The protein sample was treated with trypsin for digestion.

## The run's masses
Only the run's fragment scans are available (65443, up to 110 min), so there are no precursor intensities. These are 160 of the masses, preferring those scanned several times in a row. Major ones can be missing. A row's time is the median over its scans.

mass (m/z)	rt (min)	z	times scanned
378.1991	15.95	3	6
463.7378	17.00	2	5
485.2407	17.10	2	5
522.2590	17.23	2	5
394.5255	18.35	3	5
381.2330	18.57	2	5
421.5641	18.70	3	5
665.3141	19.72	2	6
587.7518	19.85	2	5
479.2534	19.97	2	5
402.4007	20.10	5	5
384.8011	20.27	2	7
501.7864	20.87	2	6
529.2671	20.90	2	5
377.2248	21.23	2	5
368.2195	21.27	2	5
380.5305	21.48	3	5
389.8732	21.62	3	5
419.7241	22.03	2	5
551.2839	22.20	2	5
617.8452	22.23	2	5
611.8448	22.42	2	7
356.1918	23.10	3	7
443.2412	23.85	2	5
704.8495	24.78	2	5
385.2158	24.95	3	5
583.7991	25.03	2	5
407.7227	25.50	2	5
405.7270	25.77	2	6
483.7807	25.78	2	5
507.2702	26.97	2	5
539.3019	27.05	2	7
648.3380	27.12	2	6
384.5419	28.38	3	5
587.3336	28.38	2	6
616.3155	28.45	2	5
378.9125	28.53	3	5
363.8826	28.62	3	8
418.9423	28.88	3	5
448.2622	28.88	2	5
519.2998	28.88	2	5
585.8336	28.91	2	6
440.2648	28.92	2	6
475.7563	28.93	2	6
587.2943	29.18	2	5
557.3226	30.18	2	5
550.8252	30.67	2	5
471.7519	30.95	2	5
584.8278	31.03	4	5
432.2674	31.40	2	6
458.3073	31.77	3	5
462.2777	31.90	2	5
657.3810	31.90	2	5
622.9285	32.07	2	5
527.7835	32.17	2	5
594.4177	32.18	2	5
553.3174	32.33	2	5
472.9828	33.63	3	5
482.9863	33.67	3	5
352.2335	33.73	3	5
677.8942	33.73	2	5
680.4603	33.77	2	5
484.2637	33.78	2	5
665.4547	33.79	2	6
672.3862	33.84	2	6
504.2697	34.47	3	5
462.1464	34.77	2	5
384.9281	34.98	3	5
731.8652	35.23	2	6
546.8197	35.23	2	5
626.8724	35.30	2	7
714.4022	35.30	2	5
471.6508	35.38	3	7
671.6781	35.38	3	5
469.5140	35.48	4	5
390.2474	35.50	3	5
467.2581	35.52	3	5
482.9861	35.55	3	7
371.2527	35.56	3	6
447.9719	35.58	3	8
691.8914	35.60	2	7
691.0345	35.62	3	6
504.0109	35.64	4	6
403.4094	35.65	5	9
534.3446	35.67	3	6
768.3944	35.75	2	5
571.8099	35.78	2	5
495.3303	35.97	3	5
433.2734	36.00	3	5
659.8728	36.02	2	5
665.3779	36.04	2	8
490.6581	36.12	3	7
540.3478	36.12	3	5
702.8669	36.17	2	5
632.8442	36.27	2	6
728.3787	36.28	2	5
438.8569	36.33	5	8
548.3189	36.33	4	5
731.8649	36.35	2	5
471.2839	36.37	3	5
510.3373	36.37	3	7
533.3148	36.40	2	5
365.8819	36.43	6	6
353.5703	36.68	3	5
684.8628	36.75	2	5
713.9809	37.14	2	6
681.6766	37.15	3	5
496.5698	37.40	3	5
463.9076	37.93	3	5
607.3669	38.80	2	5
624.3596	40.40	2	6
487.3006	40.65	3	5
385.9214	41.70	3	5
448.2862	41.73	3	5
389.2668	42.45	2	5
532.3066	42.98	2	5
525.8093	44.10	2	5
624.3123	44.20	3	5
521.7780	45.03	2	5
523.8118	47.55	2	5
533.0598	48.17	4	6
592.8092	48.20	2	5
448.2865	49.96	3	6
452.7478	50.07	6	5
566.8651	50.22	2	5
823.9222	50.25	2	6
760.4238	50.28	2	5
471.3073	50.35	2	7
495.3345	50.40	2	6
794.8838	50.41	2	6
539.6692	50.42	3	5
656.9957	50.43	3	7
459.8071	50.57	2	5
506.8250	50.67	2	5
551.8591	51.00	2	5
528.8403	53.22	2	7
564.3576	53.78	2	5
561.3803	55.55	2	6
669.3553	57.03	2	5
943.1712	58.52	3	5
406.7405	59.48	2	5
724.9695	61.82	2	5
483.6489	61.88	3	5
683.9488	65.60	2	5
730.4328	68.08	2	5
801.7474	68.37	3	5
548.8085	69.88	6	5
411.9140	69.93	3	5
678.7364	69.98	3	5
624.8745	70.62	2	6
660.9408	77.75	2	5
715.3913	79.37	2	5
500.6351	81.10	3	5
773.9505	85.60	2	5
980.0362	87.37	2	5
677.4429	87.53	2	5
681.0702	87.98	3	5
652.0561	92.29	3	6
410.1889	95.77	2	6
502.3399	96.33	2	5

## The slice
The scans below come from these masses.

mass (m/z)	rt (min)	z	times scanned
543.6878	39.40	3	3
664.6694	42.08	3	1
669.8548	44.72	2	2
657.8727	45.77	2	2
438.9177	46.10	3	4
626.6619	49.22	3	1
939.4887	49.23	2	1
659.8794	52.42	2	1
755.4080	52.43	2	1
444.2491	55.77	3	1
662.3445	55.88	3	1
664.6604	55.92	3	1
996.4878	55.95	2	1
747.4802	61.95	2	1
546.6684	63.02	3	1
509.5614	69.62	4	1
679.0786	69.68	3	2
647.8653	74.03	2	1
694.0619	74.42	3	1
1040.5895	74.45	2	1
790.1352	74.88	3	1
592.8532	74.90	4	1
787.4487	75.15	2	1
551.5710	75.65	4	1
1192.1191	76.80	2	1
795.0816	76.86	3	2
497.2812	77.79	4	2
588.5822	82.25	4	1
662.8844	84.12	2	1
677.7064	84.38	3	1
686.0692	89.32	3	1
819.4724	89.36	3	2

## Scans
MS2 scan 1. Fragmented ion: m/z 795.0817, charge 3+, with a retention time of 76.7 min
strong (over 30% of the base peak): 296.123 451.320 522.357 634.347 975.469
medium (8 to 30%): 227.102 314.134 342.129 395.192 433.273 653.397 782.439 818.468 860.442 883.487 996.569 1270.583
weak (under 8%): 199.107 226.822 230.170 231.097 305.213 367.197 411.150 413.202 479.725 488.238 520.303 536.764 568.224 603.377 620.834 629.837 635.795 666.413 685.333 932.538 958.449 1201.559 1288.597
Call: [TMTpro]-QSNPEDPESVLTEMAK[TMTpro]
Confidence: 99%
Identified fragments: 199.107 is internal PE-28, 227.102 is internal PE, 231.097 is internal TE, 296.123 is internal PES-18, 305.213 is whole tag, 314.134 is internal PES, 342.129 is internal PED, 413.202 is internal PESV, 433.273 is b1, 451.320 is y1, 520.303 is b2, 522.357 is y2, 568.224 is internal PEDPE, 634.347 is b3, 653.397 is y3, 782.439 is y4, 860.442 is b5, 883.487 is y5, 958.449 is b6-17, 975.469 is b6, 996.569 is y6, 1201.559 is b8, 1270.583 is b9-18, 1288.597 is b9

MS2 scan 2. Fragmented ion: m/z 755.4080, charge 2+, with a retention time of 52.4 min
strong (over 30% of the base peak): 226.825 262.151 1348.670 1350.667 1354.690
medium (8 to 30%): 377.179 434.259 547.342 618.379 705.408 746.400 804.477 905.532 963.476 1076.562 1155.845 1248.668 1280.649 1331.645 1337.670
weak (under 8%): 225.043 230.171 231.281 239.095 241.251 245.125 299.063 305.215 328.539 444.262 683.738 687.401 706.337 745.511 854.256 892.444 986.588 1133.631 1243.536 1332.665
Call: [TMTpro]-Q[Deamidated]LASVTVEDSR
Confidence: 99%
Identified fragments: 245.125 is y2-17, 262.151 is y2, 305.215 is whole tag, 377.179 is y3, 434.259 is b1, 547.342 is b2, 618.379 is b3, 687.401 is b4-18, 705.408 is b4, 706.337 is y6, 746.400 is prec-18^2, 804.477 is b5, 892.444 is y8, 905.532 is b6, 963.476 is y9, 986.588 is b7-18, 1076.562 is y10, 1133.631 is b8, 1248.668 is b9

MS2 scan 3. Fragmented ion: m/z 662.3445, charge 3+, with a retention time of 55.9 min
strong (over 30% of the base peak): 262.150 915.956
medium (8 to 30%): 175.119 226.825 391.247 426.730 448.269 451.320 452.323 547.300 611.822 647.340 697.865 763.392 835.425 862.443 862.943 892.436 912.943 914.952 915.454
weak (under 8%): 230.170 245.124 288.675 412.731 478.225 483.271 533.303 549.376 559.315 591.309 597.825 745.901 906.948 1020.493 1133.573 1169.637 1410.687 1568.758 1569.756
Call: [TMTpro]-RDFELQEATITDSR
Confidence: 99%
Identified fragments: 175.119 is y1, 245.124 is y2-17, 262.150 is y2, 288.675 is b2^2, 426.730 is b4^2, 478.225 is y4, 483.271 is b5^2, 547.300 is b6^2, 559.315 is b2-17, 591.309 is y5, 611.822 is b7^2, 647.340 is b8^2, 697.865 is b9^2, 763.392 is y7, 835.425 is b4-17, 862.443 is b12^2, 862.943 is b12^2+i, 892.436 is y8, 1020.493 is y9, 1133.573 is y10

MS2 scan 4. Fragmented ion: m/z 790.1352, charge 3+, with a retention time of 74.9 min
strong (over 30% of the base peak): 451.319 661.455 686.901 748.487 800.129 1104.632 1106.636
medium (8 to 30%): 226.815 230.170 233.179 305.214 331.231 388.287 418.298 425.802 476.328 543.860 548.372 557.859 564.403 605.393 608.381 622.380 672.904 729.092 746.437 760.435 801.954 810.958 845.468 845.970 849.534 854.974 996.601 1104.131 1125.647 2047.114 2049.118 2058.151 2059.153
Call: [TMTpro]-LK[TMTpro]TYEEFTSPLK[TMTpro]
Confidence: 99%
Identified fragments: 305.214 is whole tag, 331.231 is y3^2, 418.298 is b1, 425.802 is b2^2, 451.319 is y1, 476.328 is b3^2, 557.859 is b4^2, 564.403 is y2, 622.380 is b5^2, 661.455 is y3, 686.901 is b6^2, 748.487 is y4, 760.435 is b7^2, 801.954 is b8-18^2, 810.958 is b8^2, 845.468 is b9-18^2, 845.970 is b9-18^2+i, 849.534 is y5, 996.601 is y6, 1125.647 is y7

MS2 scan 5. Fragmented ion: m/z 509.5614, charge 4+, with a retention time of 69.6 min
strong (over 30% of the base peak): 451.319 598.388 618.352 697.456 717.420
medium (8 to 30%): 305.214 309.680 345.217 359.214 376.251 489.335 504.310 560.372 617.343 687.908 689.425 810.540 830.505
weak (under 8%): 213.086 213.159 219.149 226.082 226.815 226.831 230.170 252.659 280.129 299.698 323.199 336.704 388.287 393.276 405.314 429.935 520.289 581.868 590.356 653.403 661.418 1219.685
Call: [TMTpro]-AIATPDK[TMTpro]LPMTIR
Confidence: 99%
Identified fragments: 305.214 is whole tag, 376.251 is b1, 489.335 is b2, 520.289 is y4, 560.372 is b3, 581.868 is y7^2, 617.343 is y5, 653.403 is b7^2, 661.418 is b4, 687.908 is y9^2
Likely interfering peptide: [TMTpro]-AQNVIVFK[TMTpro] (3+, m/z 509.66): 451.319 is y1, 504.310 is b2, 598.388 is y2, 618.352 is b3, 697.456 is y3, 717.420 is b4, 810.540 is y4, 830.505 is b5

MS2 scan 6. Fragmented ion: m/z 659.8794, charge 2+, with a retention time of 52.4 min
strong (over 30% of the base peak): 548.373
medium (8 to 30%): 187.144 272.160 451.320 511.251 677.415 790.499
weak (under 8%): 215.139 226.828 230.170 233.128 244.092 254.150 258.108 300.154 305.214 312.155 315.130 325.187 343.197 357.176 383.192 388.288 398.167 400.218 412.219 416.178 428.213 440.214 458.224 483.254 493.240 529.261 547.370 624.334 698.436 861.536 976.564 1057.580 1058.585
Call: TLGADALEPK[TMTpro]
Confidence: 99%
Identified fragments: 187.144 is a2, 215.139 is b2, 244.092 is internal GAD, 254.150 is b3-18, 258.108 is internal ADA, 272.160 is b3, 300.154 is internal DAL, 305.214 is whole tag, 315.130 is internal GADA, 325.187 is b4-18, 343.197 is b4, 357.176 is internal LGAD, 440.214 is b5-18, 451.320 is y1, 458.224 is b5, 511.251 is b6-18, 529.261 is b6, 548.373 is y2, 624.334 is b7-18, 677.415 is y3, 790.499 is y4, 861.536 is y5, 976.564 is y6

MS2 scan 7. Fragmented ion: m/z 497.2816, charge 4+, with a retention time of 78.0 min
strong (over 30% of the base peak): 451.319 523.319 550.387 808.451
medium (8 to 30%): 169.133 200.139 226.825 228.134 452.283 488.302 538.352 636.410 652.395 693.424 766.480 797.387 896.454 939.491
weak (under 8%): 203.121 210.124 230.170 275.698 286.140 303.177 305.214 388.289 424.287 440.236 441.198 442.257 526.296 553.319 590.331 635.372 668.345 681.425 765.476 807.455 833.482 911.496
Call: no confident match

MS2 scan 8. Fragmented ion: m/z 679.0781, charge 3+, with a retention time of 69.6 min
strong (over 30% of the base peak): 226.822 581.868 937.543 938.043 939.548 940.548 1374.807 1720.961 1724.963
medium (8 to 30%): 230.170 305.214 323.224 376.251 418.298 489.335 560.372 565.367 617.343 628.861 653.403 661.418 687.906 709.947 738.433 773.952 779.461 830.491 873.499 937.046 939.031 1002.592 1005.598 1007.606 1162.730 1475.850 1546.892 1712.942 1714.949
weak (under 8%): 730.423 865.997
The same neutral mass as scan 5, in a different charge state and at about the same time. Shared peaks include scan 5's b1, b2, b3, b4, b7^2, y5, y7^2 and y9^2.
Call: [TMTpro]-AIATPDK[TMTpro]LPMTIR
Confidence: 99%
Identified fragments: 305.214 is whole tag, 376.251 is b1, 489.335 is b2, 560.372 is b3, 581.868 is y7^2, 617.343 is y5, 653.403 is b7^2, 661.418 is b4, 687.906 is y9^2, 709.947 is b8^2, 730.423 is y6, 738.433 is y10^2, 773.952 is y11^2, 830.491 is y12^2, 865.997 is b11-17^2, 873.499 is b6, 1162.730 is y7, 1374.807 is y9, 1475.850 is y10, 1546.892 is y11

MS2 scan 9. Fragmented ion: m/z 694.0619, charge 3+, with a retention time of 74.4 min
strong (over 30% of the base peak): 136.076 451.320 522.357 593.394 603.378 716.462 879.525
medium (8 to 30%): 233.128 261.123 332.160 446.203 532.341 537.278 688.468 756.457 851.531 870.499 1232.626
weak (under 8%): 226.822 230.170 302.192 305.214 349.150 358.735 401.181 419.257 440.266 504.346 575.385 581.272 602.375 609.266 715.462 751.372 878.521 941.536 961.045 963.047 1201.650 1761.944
Call: [TMTpro]-GGIAIYPYANYAAK[TMTpro]
Confidence: 99%
Identified fragments: 136.076 is Y immonium, 233.128 is internal YP-28, 261.123 is internal YP, 305.214 is whole tag, 332.160 is internal PYA, 349.150 is internal YAN, 419.257 is b2, 446.203 is internal PYAN, 451.320 is y1, 504.346 is a3, 522.357 is y2, 532.341 is b3, 575.385 is y3-18, 593.394 is y3, 603.378 is b4, 609.266 is internal PYANY, 688.468 is a5, 716.462 is b5, 756.457 is y4, 851.531 is a6, 870.499 is y5, 879.525 is b6, 941.536 is y6, 1201.650 is y8

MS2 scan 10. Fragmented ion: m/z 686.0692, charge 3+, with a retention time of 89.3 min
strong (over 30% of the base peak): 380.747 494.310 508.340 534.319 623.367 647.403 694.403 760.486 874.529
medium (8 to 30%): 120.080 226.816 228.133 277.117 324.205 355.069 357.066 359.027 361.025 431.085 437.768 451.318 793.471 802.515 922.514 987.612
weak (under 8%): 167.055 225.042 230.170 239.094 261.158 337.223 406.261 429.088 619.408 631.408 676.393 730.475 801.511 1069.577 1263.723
Call: [TMTpro]-TQLINLFEVADGK[TMTpro]
Confidence: 99%
Identified fragments: 120.080 is F immonium, 228.133 is internal IN, 261.158 is internal LF, 277.117 is internal FE, 406.261 is b1, 451.318 is y1, 508.340 is y2, 534.319 is b2, 619.408 is a3, 623.367 is y3, 647.403 is b3, 676.393 is y4-18, 694.403 is y4, 760.486 is b4, 793.471 is y5, 874.529 is b5, 922.514 is y6, 987.612 is b6, 1069.577 is y7, 1263.723 is b8

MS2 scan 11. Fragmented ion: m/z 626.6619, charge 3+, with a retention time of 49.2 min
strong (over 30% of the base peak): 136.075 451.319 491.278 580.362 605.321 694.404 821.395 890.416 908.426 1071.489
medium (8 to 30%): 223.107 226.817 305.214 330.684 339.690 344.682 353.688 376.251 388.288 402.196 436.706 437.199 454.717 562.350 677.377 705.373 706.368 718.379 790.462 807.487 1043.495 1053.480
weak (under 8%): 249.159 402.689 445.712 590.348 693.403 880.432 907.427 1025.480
Call: [TMTpro]-ADNTDSYINEK[TMTpro]
Confidence: 99%
Identified fragments: 136.075 is Y immonium, 305.214 is whole tag, 376.251 is b1, 451.319 is y1, 491.278 is b2, 562.350 is y2-18, 580.362 is y2, 605.321 is b3, 677.377 is y3-17, 694.404 is y3, 706.368 is b4, 790.462 is y4-17, 807.487 is y4, 821.395 is b5, 880.432 is a6, 890.416 is b6-18, 908.426 is b6, 1043.495 is a7, 1053.480 is b7-18, 1071.489 is b7

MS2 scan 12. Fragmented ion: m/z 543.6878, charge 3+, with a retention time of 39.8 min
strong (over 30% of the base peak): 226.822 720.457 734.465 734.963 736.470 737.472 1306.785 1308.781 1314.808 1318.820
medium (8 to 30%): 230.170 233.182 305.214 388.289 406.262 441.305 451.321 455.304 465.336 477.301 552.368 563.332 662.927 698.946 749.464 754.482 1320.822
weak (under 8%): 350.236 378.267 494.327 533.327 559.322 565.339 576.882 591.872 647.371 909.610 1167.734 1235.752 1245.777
Call: [TMTpro]-TAK[TMTpro]TAPK[TMTpro]
Confidence: 90%
Identified fragments: 305.214 is whole tag, 378.267 is a1, 406.262 is b1, 451.321 is y1, 455.304 is b3^2, 477.301 is b2, 576.882 is y5^2, 720.457 is y4, 909.610 is b3

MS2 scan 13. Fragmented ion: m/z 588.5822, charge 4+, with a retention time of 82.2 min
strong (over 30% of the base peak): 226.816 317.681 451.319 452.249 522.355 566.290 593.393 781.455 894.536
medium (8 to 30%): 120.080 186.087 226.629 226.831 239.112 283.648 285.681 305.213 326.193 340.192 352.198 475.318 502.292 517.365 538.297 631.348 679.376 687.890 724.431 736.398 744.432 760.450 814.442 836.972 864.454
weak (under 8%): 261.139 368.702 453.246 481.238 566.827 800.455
Call: [TMTpro]-M[Oxidation]NIGQILETHLGMAAK[TMTpro]
Confidence: 99%
Identified fragments: 186.087 is internal GQ, 239.112 is internal TH, 305.213 is whole tag, 352.198 is internal THL, 451.319 is y1, 452.249 is b1, 481.238 is internal LETH, 502.292 is b2-64, 522.355 is y2, 538.297 is a2, 566.290 is b2, 566.827 is y8^2, 593.393 is y3, 631.348 is y9^2, 679.376 is b3, 687.890 is y10^2, 724.431 is y4, 736.398 is b4, 744.432 is y11^2, 781.455 is y5, 800.455 is b5-64, 814.442 is b12^2, 836.972 is y13^2, 864.454 is b5, 894.536 is y6

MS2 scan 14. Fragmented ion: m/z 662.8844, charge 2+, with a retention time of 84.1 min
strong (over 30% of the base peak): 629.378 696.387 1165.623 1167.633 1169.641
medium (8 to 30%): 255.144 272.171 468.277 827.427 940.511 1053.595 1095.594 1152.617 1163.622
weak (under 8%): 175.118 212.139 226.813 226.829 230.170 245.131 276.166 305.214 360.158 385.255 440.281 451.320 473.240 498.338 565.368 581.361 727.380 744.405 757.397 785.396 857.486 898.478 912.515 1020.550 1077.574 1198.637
Call: [TMTpro]-YIDMLIPR
Confidence: 99%
Identified fragments: 175.118 is y1, 245.131 is internal ML, 255.144 is y2-17, 272.171 is y2, 305.214 is whole tag, 360.158 is internal IDM, 385.255 is y3, 440.281 is a1, 468.277 is b1, 473.240 is internal IDML, 498.338 is y4, 581.361 is b2, 629.378 is y5, 696.387 is b3, 727.380 is y6-17, 744.405 is y6, 827.427 is b4, 857.486 is y7, 912.515 is a5, 940.511 is b5, 1053.595 is b6

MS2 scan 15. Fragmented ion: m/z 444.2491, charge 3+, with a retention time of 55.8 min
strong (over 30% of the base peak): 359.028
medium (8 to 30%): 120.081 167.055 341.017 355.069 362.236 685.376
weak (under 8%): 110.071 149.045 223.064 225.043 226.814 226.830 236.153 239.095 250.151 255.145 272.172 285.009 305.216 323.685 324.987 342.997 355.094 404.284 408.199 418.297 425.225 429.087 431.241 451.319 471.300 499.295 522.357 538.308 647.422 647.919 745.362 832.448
Call: [TMTpro]-GHFFLH[Oxidation]PR
Confidence: 75%
Identified fragments: 110.071 is H immonium, 120.081 is F immonium, 250.151 is b2^2, 255.145 is y2-17, 272.172 is y2, 305.216 is whole tag, 323.685 is b3^2, 362.236 is b1, 408.199 is y3-17, 425.225 is y3, 471.300 is a2, 499.295 is b2, 538.308 is y4, 685.376 is y5, 832.448 is y6

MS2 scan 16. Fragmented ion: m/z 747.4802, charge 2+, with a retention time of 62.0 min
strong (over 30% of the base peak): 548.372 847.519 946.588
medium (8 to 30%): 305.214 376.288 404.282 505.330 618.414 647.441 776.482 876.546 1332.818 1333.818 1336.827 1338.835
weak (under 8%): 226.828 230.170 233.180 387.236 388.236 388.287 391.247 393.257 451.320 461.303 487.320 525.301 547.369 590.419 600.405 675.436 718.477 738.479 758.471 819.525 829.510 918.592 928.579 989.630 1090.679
Call: [TMTpro]-VTIGTAVPK[TMTpro]
Confidence: 99%
Identified fragments: 305.214 is whole tag, 376.288 is a1, 404.282 is b1, 451.320 is y1, 487.320 is b2-18, 505.330 is b2, 548.372 is y2, 590.419 is a3, 600.405 is b3-18, 618.414 is b3, 647.441 is y3, 675.436 is b4, 718.477 is y4, 738.479 is prec-18^2, 758.471 is b5-18, 776.482 is b5, 819.525 is y5, 829.510 is b6-18, 847.519 is b6, 876.546 is y6, 918.592 is a7, 928.579 is b7-18, 946.588 is b7, 989.630 is y7, 1090.679 is y8

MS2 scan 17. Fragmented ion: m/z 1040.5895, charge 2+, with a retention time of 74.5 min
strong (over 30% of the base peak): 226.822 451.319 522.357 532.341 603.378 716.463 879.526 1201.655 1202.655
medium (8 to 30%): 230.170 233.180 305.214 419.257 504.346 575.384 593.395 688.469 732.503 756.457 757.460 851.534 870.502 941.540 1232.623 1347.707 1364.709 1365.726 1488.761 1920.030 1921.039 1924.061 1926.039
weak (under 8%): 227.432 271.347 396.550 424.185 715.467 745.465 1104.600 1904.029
The same neutral mass as scan 9, in a different charge state and at about the same time. The peaks in common include that scan's b6, y1, y2, y3, y4, y5, y6 and y8.
Call: [TMTpro]-GGIAIYPYANYAAK[TMTpro]
Confidence: 99%
Identified fragments: 305.214 is whole tag, 419.257 is b2, 424.185 is internal YPY, 451.319 is y1, 504.346 is a3, 522.357 is y2, 532.341 is b3, 575.384 is y3-18, 593.395 is y3, 603.378 is b4, 688.469 is a5, 716.463 is b5, 756.457 is y4, 851.534 is a6, 870.502 is y5, 879.526 is b6, 941.540 is y6, 1104.600 is y7, 1201.655 is y8, 1202.655 is y8+i, 1364.709 is y9

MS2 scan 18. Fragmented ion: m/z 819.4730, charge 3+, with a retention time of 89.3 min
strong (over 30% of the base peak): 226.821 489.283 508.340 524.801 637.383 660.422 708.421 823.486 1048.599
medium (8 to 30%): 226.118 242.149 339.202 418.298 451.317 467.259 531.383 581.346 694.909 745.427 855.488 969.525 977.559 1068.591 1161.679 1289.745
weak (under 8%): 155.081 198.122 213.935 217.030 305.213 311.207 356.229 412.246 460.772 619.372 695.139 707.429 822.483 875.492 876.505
Call: [TMTpro]-LIEYPGALQVVNFAEGK[TMTpro]
Confidence: 99%
Identified fragments: 155.081 is internal PG, 226.118 is internal PGA, 242.149 is internal LQ, 305.213 is whole tag, 339.202 is internal PGAL, 418.298 is b1, 451.317 is y1, 467.259 is internal PGALQ, 508.340 is y2, 531.383 is b2, 619.372 is y3-18, 637.383 is y3, 660.422 is b3, 708.421 is y4, 823.486 is b4, 855.488 is y5, 969.525 is y6, 977.559 is b6, 1048.599 is b7, 1068.591 is y7, 1161.679 is b8, 1289.745 is b9

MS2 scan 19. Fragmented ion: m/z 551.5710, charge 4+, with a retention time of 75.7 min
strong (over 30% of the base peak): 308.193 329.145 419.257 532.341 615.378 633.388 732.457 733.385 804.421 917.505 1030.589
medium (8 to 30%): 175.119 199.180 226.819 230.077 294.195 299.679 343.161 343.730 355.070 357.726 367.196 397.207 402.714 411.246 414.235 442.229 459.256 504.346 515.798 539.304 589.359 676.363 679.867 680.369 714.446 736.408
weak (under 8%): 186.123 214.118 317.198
Call: [TMTpro]-NLTVLDNVLIAGHQHVR
Confidence: 99%
Identified fragments: 175.119 is y1, 186.123 is internal NV-28, 214.118 is internal NV, 230.077 is internal DN, 329.145 is internal DNV, 343.161 is internal LDN, 367.196 is y6^2, 402.714 is y7^2, 411.246 is y3, 419.257 is b1, 442.229 is internal VLDN, 459.256 is y8^2, 504.346 is a2, 515.798 is y9^2, 532.341 is b2, 539.304 is y4, 615.378 is b3-18, 633.388 is b3, 676.363 is y5, 679.867 is y12^2, 680.369 is y12^2+i, 714.446 is b4-18, 732.457 is b4, 733.385 is y6, 736.408 is y13^2, 804.421 is y7, 917.505 is y8, 1030.589 is y9

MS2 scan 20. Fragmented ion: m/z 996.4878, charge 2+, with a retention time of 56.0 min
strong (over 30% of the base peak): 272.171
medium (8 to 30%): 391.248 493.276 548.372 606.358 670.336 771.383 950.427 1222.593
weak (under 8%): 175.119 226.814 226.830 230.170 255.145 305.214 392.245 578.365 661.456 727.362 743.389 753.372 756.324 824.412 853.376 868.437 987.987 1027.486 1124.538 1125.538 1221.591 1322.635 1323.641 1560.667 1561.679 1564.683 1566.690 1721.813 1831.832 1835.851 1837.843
Call: [TMTpro]-SYDTPPPPMEVSDPR
Confidence: 99%
Identified fragments: 175.119 is y1, 255.145 is y2-17, 272.171 is y2, 305.214 is whole tag, 392.245 is b1, 670.336 is b3, 743.389 is a4, 753.372 is b4-18, 771.383 is b4, 868.437 is b5, 1027.486 is y9, 1124.538 is y10, 1221.591 is y11, 1222.593 is y11+i, 1322.635 is y12, 1323.641 is y12+i

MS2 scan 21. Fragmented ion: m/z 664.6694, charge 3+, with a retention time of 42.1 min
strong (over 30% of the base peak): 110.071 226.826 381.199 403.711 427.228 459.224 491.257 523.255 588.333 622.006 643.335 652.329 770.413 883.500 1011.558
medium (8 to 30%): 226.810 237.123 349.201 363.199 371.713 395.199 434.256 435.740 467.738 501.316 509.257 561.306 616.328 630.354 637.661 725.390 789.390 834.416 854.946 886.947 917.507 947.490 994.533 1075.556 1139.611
Call: [TMTpro]-EM[Oxidation]AHQQIGM[Oxidation]EVLNR
Confidence: 99%
Identified fragments: 110.071 is H immonium, 395.199 is b4^2, 427.228 is internal QQIG, 434.256 is b1, 459.224 is b5^2, 501.316 is y4, 523.255 is b6^2, 588.333 is b3-64, 630.354 is y5, 643.335 is prec-64^3, 652.329 is b3, 725.390 is b4-64, 770.413 is y7-64, 789.390 is b4, 834.416 is y7, 883.500 is y8-64, 947.490 is y8, 1011.558 is y9-64, 1075.556 is y9, 1139.611 is y10-64

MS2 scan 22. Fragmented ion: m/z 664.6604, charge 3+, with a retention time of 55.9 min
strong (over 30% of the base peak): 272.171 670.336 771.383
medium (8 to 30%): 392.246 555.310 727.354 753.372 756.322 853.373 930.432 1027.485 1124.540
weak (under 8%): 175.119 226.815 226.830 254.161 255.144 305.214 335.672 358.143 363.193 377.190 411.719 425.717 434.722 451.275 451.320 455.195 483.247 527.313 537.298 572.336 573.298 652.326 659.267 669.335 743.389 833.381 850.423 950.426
The same neutral mass as scan 20, in a different charge state and at about the same time. Recurring here: scan 20's b1, b3, b4, y1, y2, y9 and y10.
Call: [TMTpro]-SYDTPPPPMEVSDPR
Confidence: 99%
Identified fragments: 175.119 is y1, 254.161 is y2-18, 255.144 is y2-17, 272.171 is y2, 305.214 is whole tag, 358.143 is internal PME, 392.246 is b1, 455.195 is internal PPME, 527.313 is a2, 537.298 is b2-18, 555.310 is b2, 573.298 is y5, 652.326 is b3-18, 659.267 is internal PMEVSD, 670.336 is b3, 743.389 is a4, 753.372 is b4-18, 771.383 is b4, 833.381 is y7, 850.423 is b5-18, 930.432 is y8, 1027.485 is y9, 1124.540 is y10

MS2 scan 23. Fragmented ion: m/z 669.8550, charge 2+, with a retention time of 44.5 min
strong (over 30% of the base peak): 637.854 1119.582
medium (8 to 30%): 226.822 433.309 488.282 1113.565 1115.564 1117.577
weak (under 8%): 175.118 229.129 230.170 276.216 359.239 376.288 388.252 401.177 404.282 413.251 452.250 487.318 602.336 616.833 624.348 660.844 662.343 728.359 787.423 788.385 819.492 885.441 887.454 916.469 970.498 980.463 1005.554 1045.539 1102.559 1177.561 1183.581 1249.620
Call: [TMTpro]-M[Oxidation]VNADELAR
Confidence: 90%
Identified fragments: 175.118 is y1, 229.129 is y2-17, 359.239 is y3, 452.250 is b1, 487.318 is b2-64, 488.282 is y4, 637.854 is prec-64^2, 660.844 is prec-18^2, 787.423 is b5-64, 788.385 is y7, 887.454 is y8, 916.469 is b6-64, 980.463 is b6

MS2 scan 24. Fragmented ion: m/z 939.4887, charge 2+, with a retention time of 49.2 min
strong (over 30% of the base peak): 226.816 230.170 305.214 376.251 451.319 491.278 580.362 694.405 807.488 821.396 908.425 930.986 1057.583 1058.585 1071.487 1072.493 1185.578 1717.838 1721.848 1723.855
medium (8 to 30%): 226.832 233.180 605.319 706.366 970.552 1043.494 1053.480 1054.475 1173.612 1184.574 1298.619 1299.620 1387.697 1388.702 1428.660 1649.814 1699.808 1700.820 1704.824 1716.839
The same neutral mass as scan 11, in a different charge state and at about the same time. Recurring here: that scan's b4, b5, b6, b7, y1, y2, y3 and y4.
Call: [TMTpro]-ADNTDSYINEK[TMTpro]
Confidence: 99%
Identified fragments: 305.214 is whole tag, 376.251 is b1, 451.319 is y1, 491.278 is b2, 580.362 is y2, 605.319 is b3, 694.405 is y3, 706.366 is b4, 807.488 is y4, 821.396 is b5, 908.425 is b6, 970.552 is y5, 1043.494 is a7, 1053.480 is b7-18, 1054.475 is b7-18+i, 1057.583 is y6, 1058.585 is y6+i, 1071.487 is b7, 1072.493 is b7+i, 1184.574 is b8, 1298.619 is b9, 1299.620 is b9+i, 1387.697 is y9

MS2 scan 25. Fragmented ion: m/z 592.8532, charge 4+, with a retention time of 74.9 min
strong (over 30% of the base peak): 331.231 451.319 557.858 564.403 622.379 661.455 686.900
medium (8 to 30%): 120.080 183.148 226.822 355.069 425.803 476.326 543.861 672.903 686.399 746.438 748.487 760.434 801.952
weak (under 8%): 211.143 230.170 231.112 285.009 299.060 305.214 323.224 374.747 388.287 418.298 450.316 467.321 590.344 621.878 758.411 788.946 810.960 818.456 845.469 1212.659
The same neutral mass as scan 4, at another charge and at about the same time. Shared peaks include that scan's b6^2, b7^2, b8^2, y1, y2, y3, y3^2 and y4.
Call: [TMTpro]-LK[TMTpro]TYEEFTSPLK[TMTpro]
Confidence: 99%
Identified fragments: 120.080 is F immonium, 183.148 is internal PL-28, 211.143 is internal PL, 305.214 is whole tag, 331.231 is y3^2, 374.747 is y4^2, 418.298 is b1, 425.803 is b2^2, 451.319 is y1, 467.321 is b3-18^2, 476.326 is b3^2, 557.858 is b4^2, 564.403 is y2, 622.379 is b5^2, 661.455 is y3, 686.900 is b6^2, 748.487 is y4, 760.434 is b7^2, 801.952 is b8-18^2, 810.960 is b8^2, 845.469 is b9-18^2

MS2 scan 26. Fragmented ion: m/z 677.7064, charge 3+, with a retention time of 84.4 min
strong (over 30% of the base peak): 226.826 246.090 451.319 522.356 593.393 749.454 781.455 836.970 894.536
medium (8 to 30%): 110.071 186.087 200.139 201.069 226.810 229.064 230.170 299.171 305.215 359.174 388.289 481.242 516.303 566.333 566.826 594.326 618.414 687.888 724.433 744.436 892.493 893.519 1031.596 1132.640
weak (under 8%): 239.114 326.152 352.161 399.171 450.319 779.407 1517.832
Against scan 13, the neutral mass is about 320.20 Da lighter. Recurring here: scan 13's y3, y4, y5, y6, y8^2, y10^2, y11^2 and y13^2. Moved by the same mass: scan 13's b2 to 246.090, b3 to 359.174.
Call: MNIGQILETHLGMAAK[TMTpro]
Confidence: 99%
Identified fragments: 110.071 is H immonium, 186.087 is internal GQ, 229.064 is b2-17, 239.114 is internal TH, 246.090 is b2, 299.171 is internal IGQ, 305.215 is whole tag, 359.174 is b3, 399.171 is b4-17, 451.319 is y1, 481.242 is internal LETH, 516.303 is y7^2, 522.356 is y2, 566.826 is y8^2, 593.393 is y3, 687.888 is y10^2, 724.433 is y4, 744.436 is y11^2, 781.455 is y5, 836.970 is y13^2, 893.519 is y14^2, 894.536 is y6, 1031.596 is y7, 1132.640 is y8

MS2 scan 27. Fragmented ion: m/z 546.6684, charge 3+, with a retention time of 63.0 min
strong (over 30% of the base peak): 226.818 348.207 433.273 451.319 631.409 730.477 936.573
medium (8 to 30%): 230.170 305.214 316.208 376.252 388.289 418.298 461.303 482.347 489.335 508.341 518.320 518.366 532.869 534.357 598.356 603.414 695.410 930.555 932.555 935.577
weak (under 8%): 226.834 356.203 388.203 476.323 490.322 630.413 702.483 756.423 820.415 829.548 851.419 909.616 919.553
Call: [TMTpro]-GVGLVVNPM[Oxidation]K[TMTpro]
Confidence: 99%
Identified fragments: 305.214 is whole tag, 316.208 is y3-64^2, 348.207 is y3^2, 451.319 is y1, 461.303 is b2, 518.320 is b3, 534.357 is y2-64, 598.356 is y2, 603.414 is a4, 631.409 is b4, 695.410 is y3, 702.483 is a5, 730.477 is b5, 829.548 is b6

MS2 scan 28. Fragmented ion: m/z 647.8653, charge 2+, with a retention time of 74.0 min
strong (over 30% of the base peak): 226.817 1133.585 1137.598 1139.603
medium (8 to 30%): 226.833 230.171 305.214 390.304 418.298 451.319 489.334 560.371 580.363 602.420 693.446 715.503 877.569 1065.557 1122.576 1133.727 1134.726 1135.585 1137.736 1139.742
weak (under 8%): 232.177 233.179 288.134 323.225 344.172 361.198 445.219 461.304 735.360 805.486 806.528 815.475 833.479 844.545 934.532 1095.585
Call: [TMTpro]-GVVSWTWR
Confidence: 90%
Identified fragments: 305.214 is whole tag, 344.172 is y2-17, 361.198 is y2, 445.219 is y3-17, 461.304 is b2, 560.371 is b3, 735.360 is y5, 805.486 is a5, 815.475 is b5-18, 833.479 is b5, 934.532 is b6

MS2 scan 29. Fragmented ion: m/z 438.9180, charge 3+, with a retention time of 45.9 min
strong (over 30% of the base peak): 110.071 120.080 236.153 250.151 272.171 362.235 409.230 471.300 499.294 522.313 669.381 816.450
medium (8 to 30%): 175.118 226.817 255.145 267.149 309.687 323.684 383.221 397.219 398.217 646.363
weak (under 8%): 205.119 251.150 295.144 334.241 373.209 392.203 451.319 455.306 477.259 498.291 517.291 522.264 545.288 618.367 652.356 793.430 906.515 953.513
Call: [TMTpro]-GHFFLHPR
Confidence: 99%
Identified fragments: 110.071 is H immonium, 120.080 is F immonium, 175.118 is y1, 205.119 is y3^2, 250.151 is b2^2, 251.150 is internal LH, 255.145 is y2-17, 267.149 is internal FF-28, 272.171 is y2, 295.144 is internal FF, 323.684 is b3^2, 334.241 is a1, 362.235 is b1, 392.203 is y3-17, 397.219 is b4^2, 398.217 is internal FLH, 409.230 is y3, 471.300 is a2, 477.259 is y7^2, 499.294 is b2, 522.313 is y4, 545.288 is internal HFFL, 618.367 is a3, 646.363 is b3, 652.356 is y5-17, 669.381 is y5, 793.430 is b4, 816.450 is y6, 906.515 is b5, 953.513 is y7

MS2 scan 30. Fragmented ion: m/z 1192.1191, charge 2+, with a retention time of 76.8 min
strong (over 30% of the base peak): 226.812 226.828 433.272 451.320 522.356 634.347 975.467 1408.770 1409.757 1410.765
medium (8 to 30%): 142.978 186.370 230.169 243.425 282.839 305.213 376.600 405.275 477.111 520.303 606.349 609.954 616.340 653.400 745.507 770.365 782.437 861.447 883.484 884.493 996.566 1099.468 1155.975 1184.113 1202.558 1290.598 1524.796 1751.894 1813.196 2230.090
Same neutral mass as scan 1, at another charge and at about the same time. The peaks in common include that scan's b3, b6, y1, y2, y3, y4, y5 and y6.
Call: [TMTpro]-QSNPEDPESVLTEMAK[TMTpro]
Confidence: 99%
Identified fragments: 305.213 is whole tag, 405.275 is a1, 433.272 is b1, 451.320 is y1, 520.303 is b2, 522.356 is y2, 606.349 is a3, 616.340 is b3-18, 634.347 is b3, 653.400 is y3, 782.437 is y4, 883.484 is y5, 884.493 is y5+i, 975.467 is b6, 996.566 is y6, 1408.770 is y10

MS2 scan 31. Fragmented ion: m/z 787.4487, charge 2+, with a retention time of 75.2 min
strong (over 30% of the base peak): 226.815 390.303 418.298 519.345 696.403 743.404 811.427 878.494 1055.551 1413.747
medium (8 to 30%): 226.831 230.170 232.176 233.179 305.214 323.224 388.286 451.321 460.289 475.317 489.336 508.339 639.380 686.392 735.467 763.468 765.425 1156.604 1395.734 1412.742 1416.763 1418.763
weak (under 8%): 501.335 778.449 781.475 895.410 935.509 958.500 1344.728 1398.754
Call: [TMTpro]-ITPFN[Deamidated]GMGK[TMTpro]
Confidence: 99%
Identified fragments: 305.214 is whole tag, 390.303 is a1, 418.298 is b1, 451.321 is y1, 501.335 is b2-18, 508.339 is y2, 519.345 is b2, 639.380 is y3, 696.403 is y4, 735.467 is a4, 763.468 is b4, 778.449 is prec-18^2, 811.427 is y5, 878.494 is b5, 935.509 is b6, 958.500 is y6, 1055.551 is y7, 1156.604 is y8

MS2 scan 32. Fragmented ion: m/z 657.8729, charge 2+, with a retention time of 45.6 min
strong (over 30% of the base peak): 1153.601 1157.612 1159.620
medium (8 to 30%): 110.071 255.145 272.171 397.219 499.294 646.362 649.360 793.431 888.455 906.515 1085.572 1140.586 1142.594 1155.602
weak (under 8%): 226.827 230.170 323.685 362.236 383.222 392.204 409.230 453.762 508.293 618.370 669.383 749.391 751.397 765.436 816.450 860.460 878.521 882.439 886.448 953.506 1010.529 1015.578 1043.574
Same neutral mass as scan 29, at another charge and at about the same time. Recurring here: scan 29's b4, b4^2, b5, y2, y3, y5, y6 and y7.
Call: [TMTpro]-GHFFLHPR
Confidence: 99%
Identified fragments: 110.071 is H immonium, 255.145 is y2-17, 272.171 is y2, 362.236 is b1, 392.204 is y3-17, 397.219 is b4^2, 409.230 is y3, 453.762 is b5^2, 499.294 is b2, 618.370 is a3, 646.362 is b3, 649.360 is prec-17^2, 669.383 is y5, 765.436 is a4, 793.431 is b4, 816.450 is y6, 878.521 is a5, 906.515 is b5, 953.506 is y7, 1015.578 is a6, 1043.574 is b6

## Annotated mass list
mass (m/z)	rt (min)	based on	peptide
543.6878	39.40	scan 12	[TMTpro]-TAK[TMTpro]TAPK[TMTpro]
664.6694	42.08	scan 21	[TMTpro]-EM[Oxidation]AHQQIGM[Oxidation]EVLNR
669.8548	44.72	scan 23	[TMTpro]-M[Oxidation]VNADELAR
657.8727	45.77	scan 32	[TMTpro]-GHFFLHPR
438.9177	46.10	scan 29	[TMTpro]-GHFFLHPR
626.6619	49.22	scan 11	[TMTpro]-ADNTDSYINEK[TMTpro]
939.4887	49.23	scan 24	[TMTpro]-ADNTDSYINEK[TMTpro]
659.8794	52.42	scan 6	TLGADALEPK[TMTpro]
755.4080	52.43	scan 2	[TMTpro]-Q[Deamidated]LASVTVEDSR
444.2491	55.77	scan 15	[TMTpro]-GHFFLH[Oxidation]PR (uncertain)
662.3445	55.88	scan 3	[TMTpro]-RDFELQEATITDSR
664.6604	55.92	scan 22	[TMTpro]-SYDTPPPPMEVSDPR
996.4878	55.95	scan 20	[TMTpro]-SYDTPPPPMEVSDPR
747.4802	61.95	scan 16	[TMTpro]-VTIGTAVPK[TMTpro]
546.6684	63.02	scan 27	[TMTpro]-GVGLVVNPM[Oxidation]K[TMTpro]
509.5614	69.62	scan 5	[TMTpro]-AIATPDK[TMTpro]LPMTIR
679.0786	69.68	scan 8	[TMTpro]-AIATPDK[TMTpro]LPMTIR
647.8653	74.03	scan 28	[TMTpro]-GVVSWTWR
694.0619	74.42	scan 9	[TMTpro]-GGIAIYPYANYAAK[TMTpro]
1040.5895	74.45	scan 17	[TMTpro]-GGIAIYPYANYAAK[TMTpro]
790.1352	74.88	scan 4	[TMTpro]-LK[TMTpro]TYEEFTSPLK[TMTpro]
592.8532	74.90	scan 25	[TMTpro]-LK[TMTpro]TYEEFTSPLK[TMTpro]
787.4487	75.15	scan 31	[TMTpro]-ITPFN[Deamidated]GMGK[TMTpro]
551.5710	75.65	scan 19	[TMTpro]-NLTVLDNVLIAGHQHVR
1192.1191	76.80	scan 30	[TMTpro]-QSNPEDPESVLTEMAK[TMTpro]
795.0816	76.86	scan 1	[TMTpro]-QSNPEDPESVLTEMAK[TMTpro]
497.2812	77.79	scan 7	not assigned
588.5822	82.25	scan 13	[TMTpro]-M[Oxidation]NIGQILETHLGMAAK[TMTpro]
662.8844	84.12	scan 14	[TMTpro]-YIDMLIPR
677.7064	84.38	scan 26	MNIGQILETHLGMAAK[TMTpro]
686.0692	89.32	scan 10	[TMTpro]-TQLINLFEVADGK[TMTpro]
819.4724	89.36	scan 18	[TMTpro]-LIEYPGALQVVNFAEGK[TMTpro]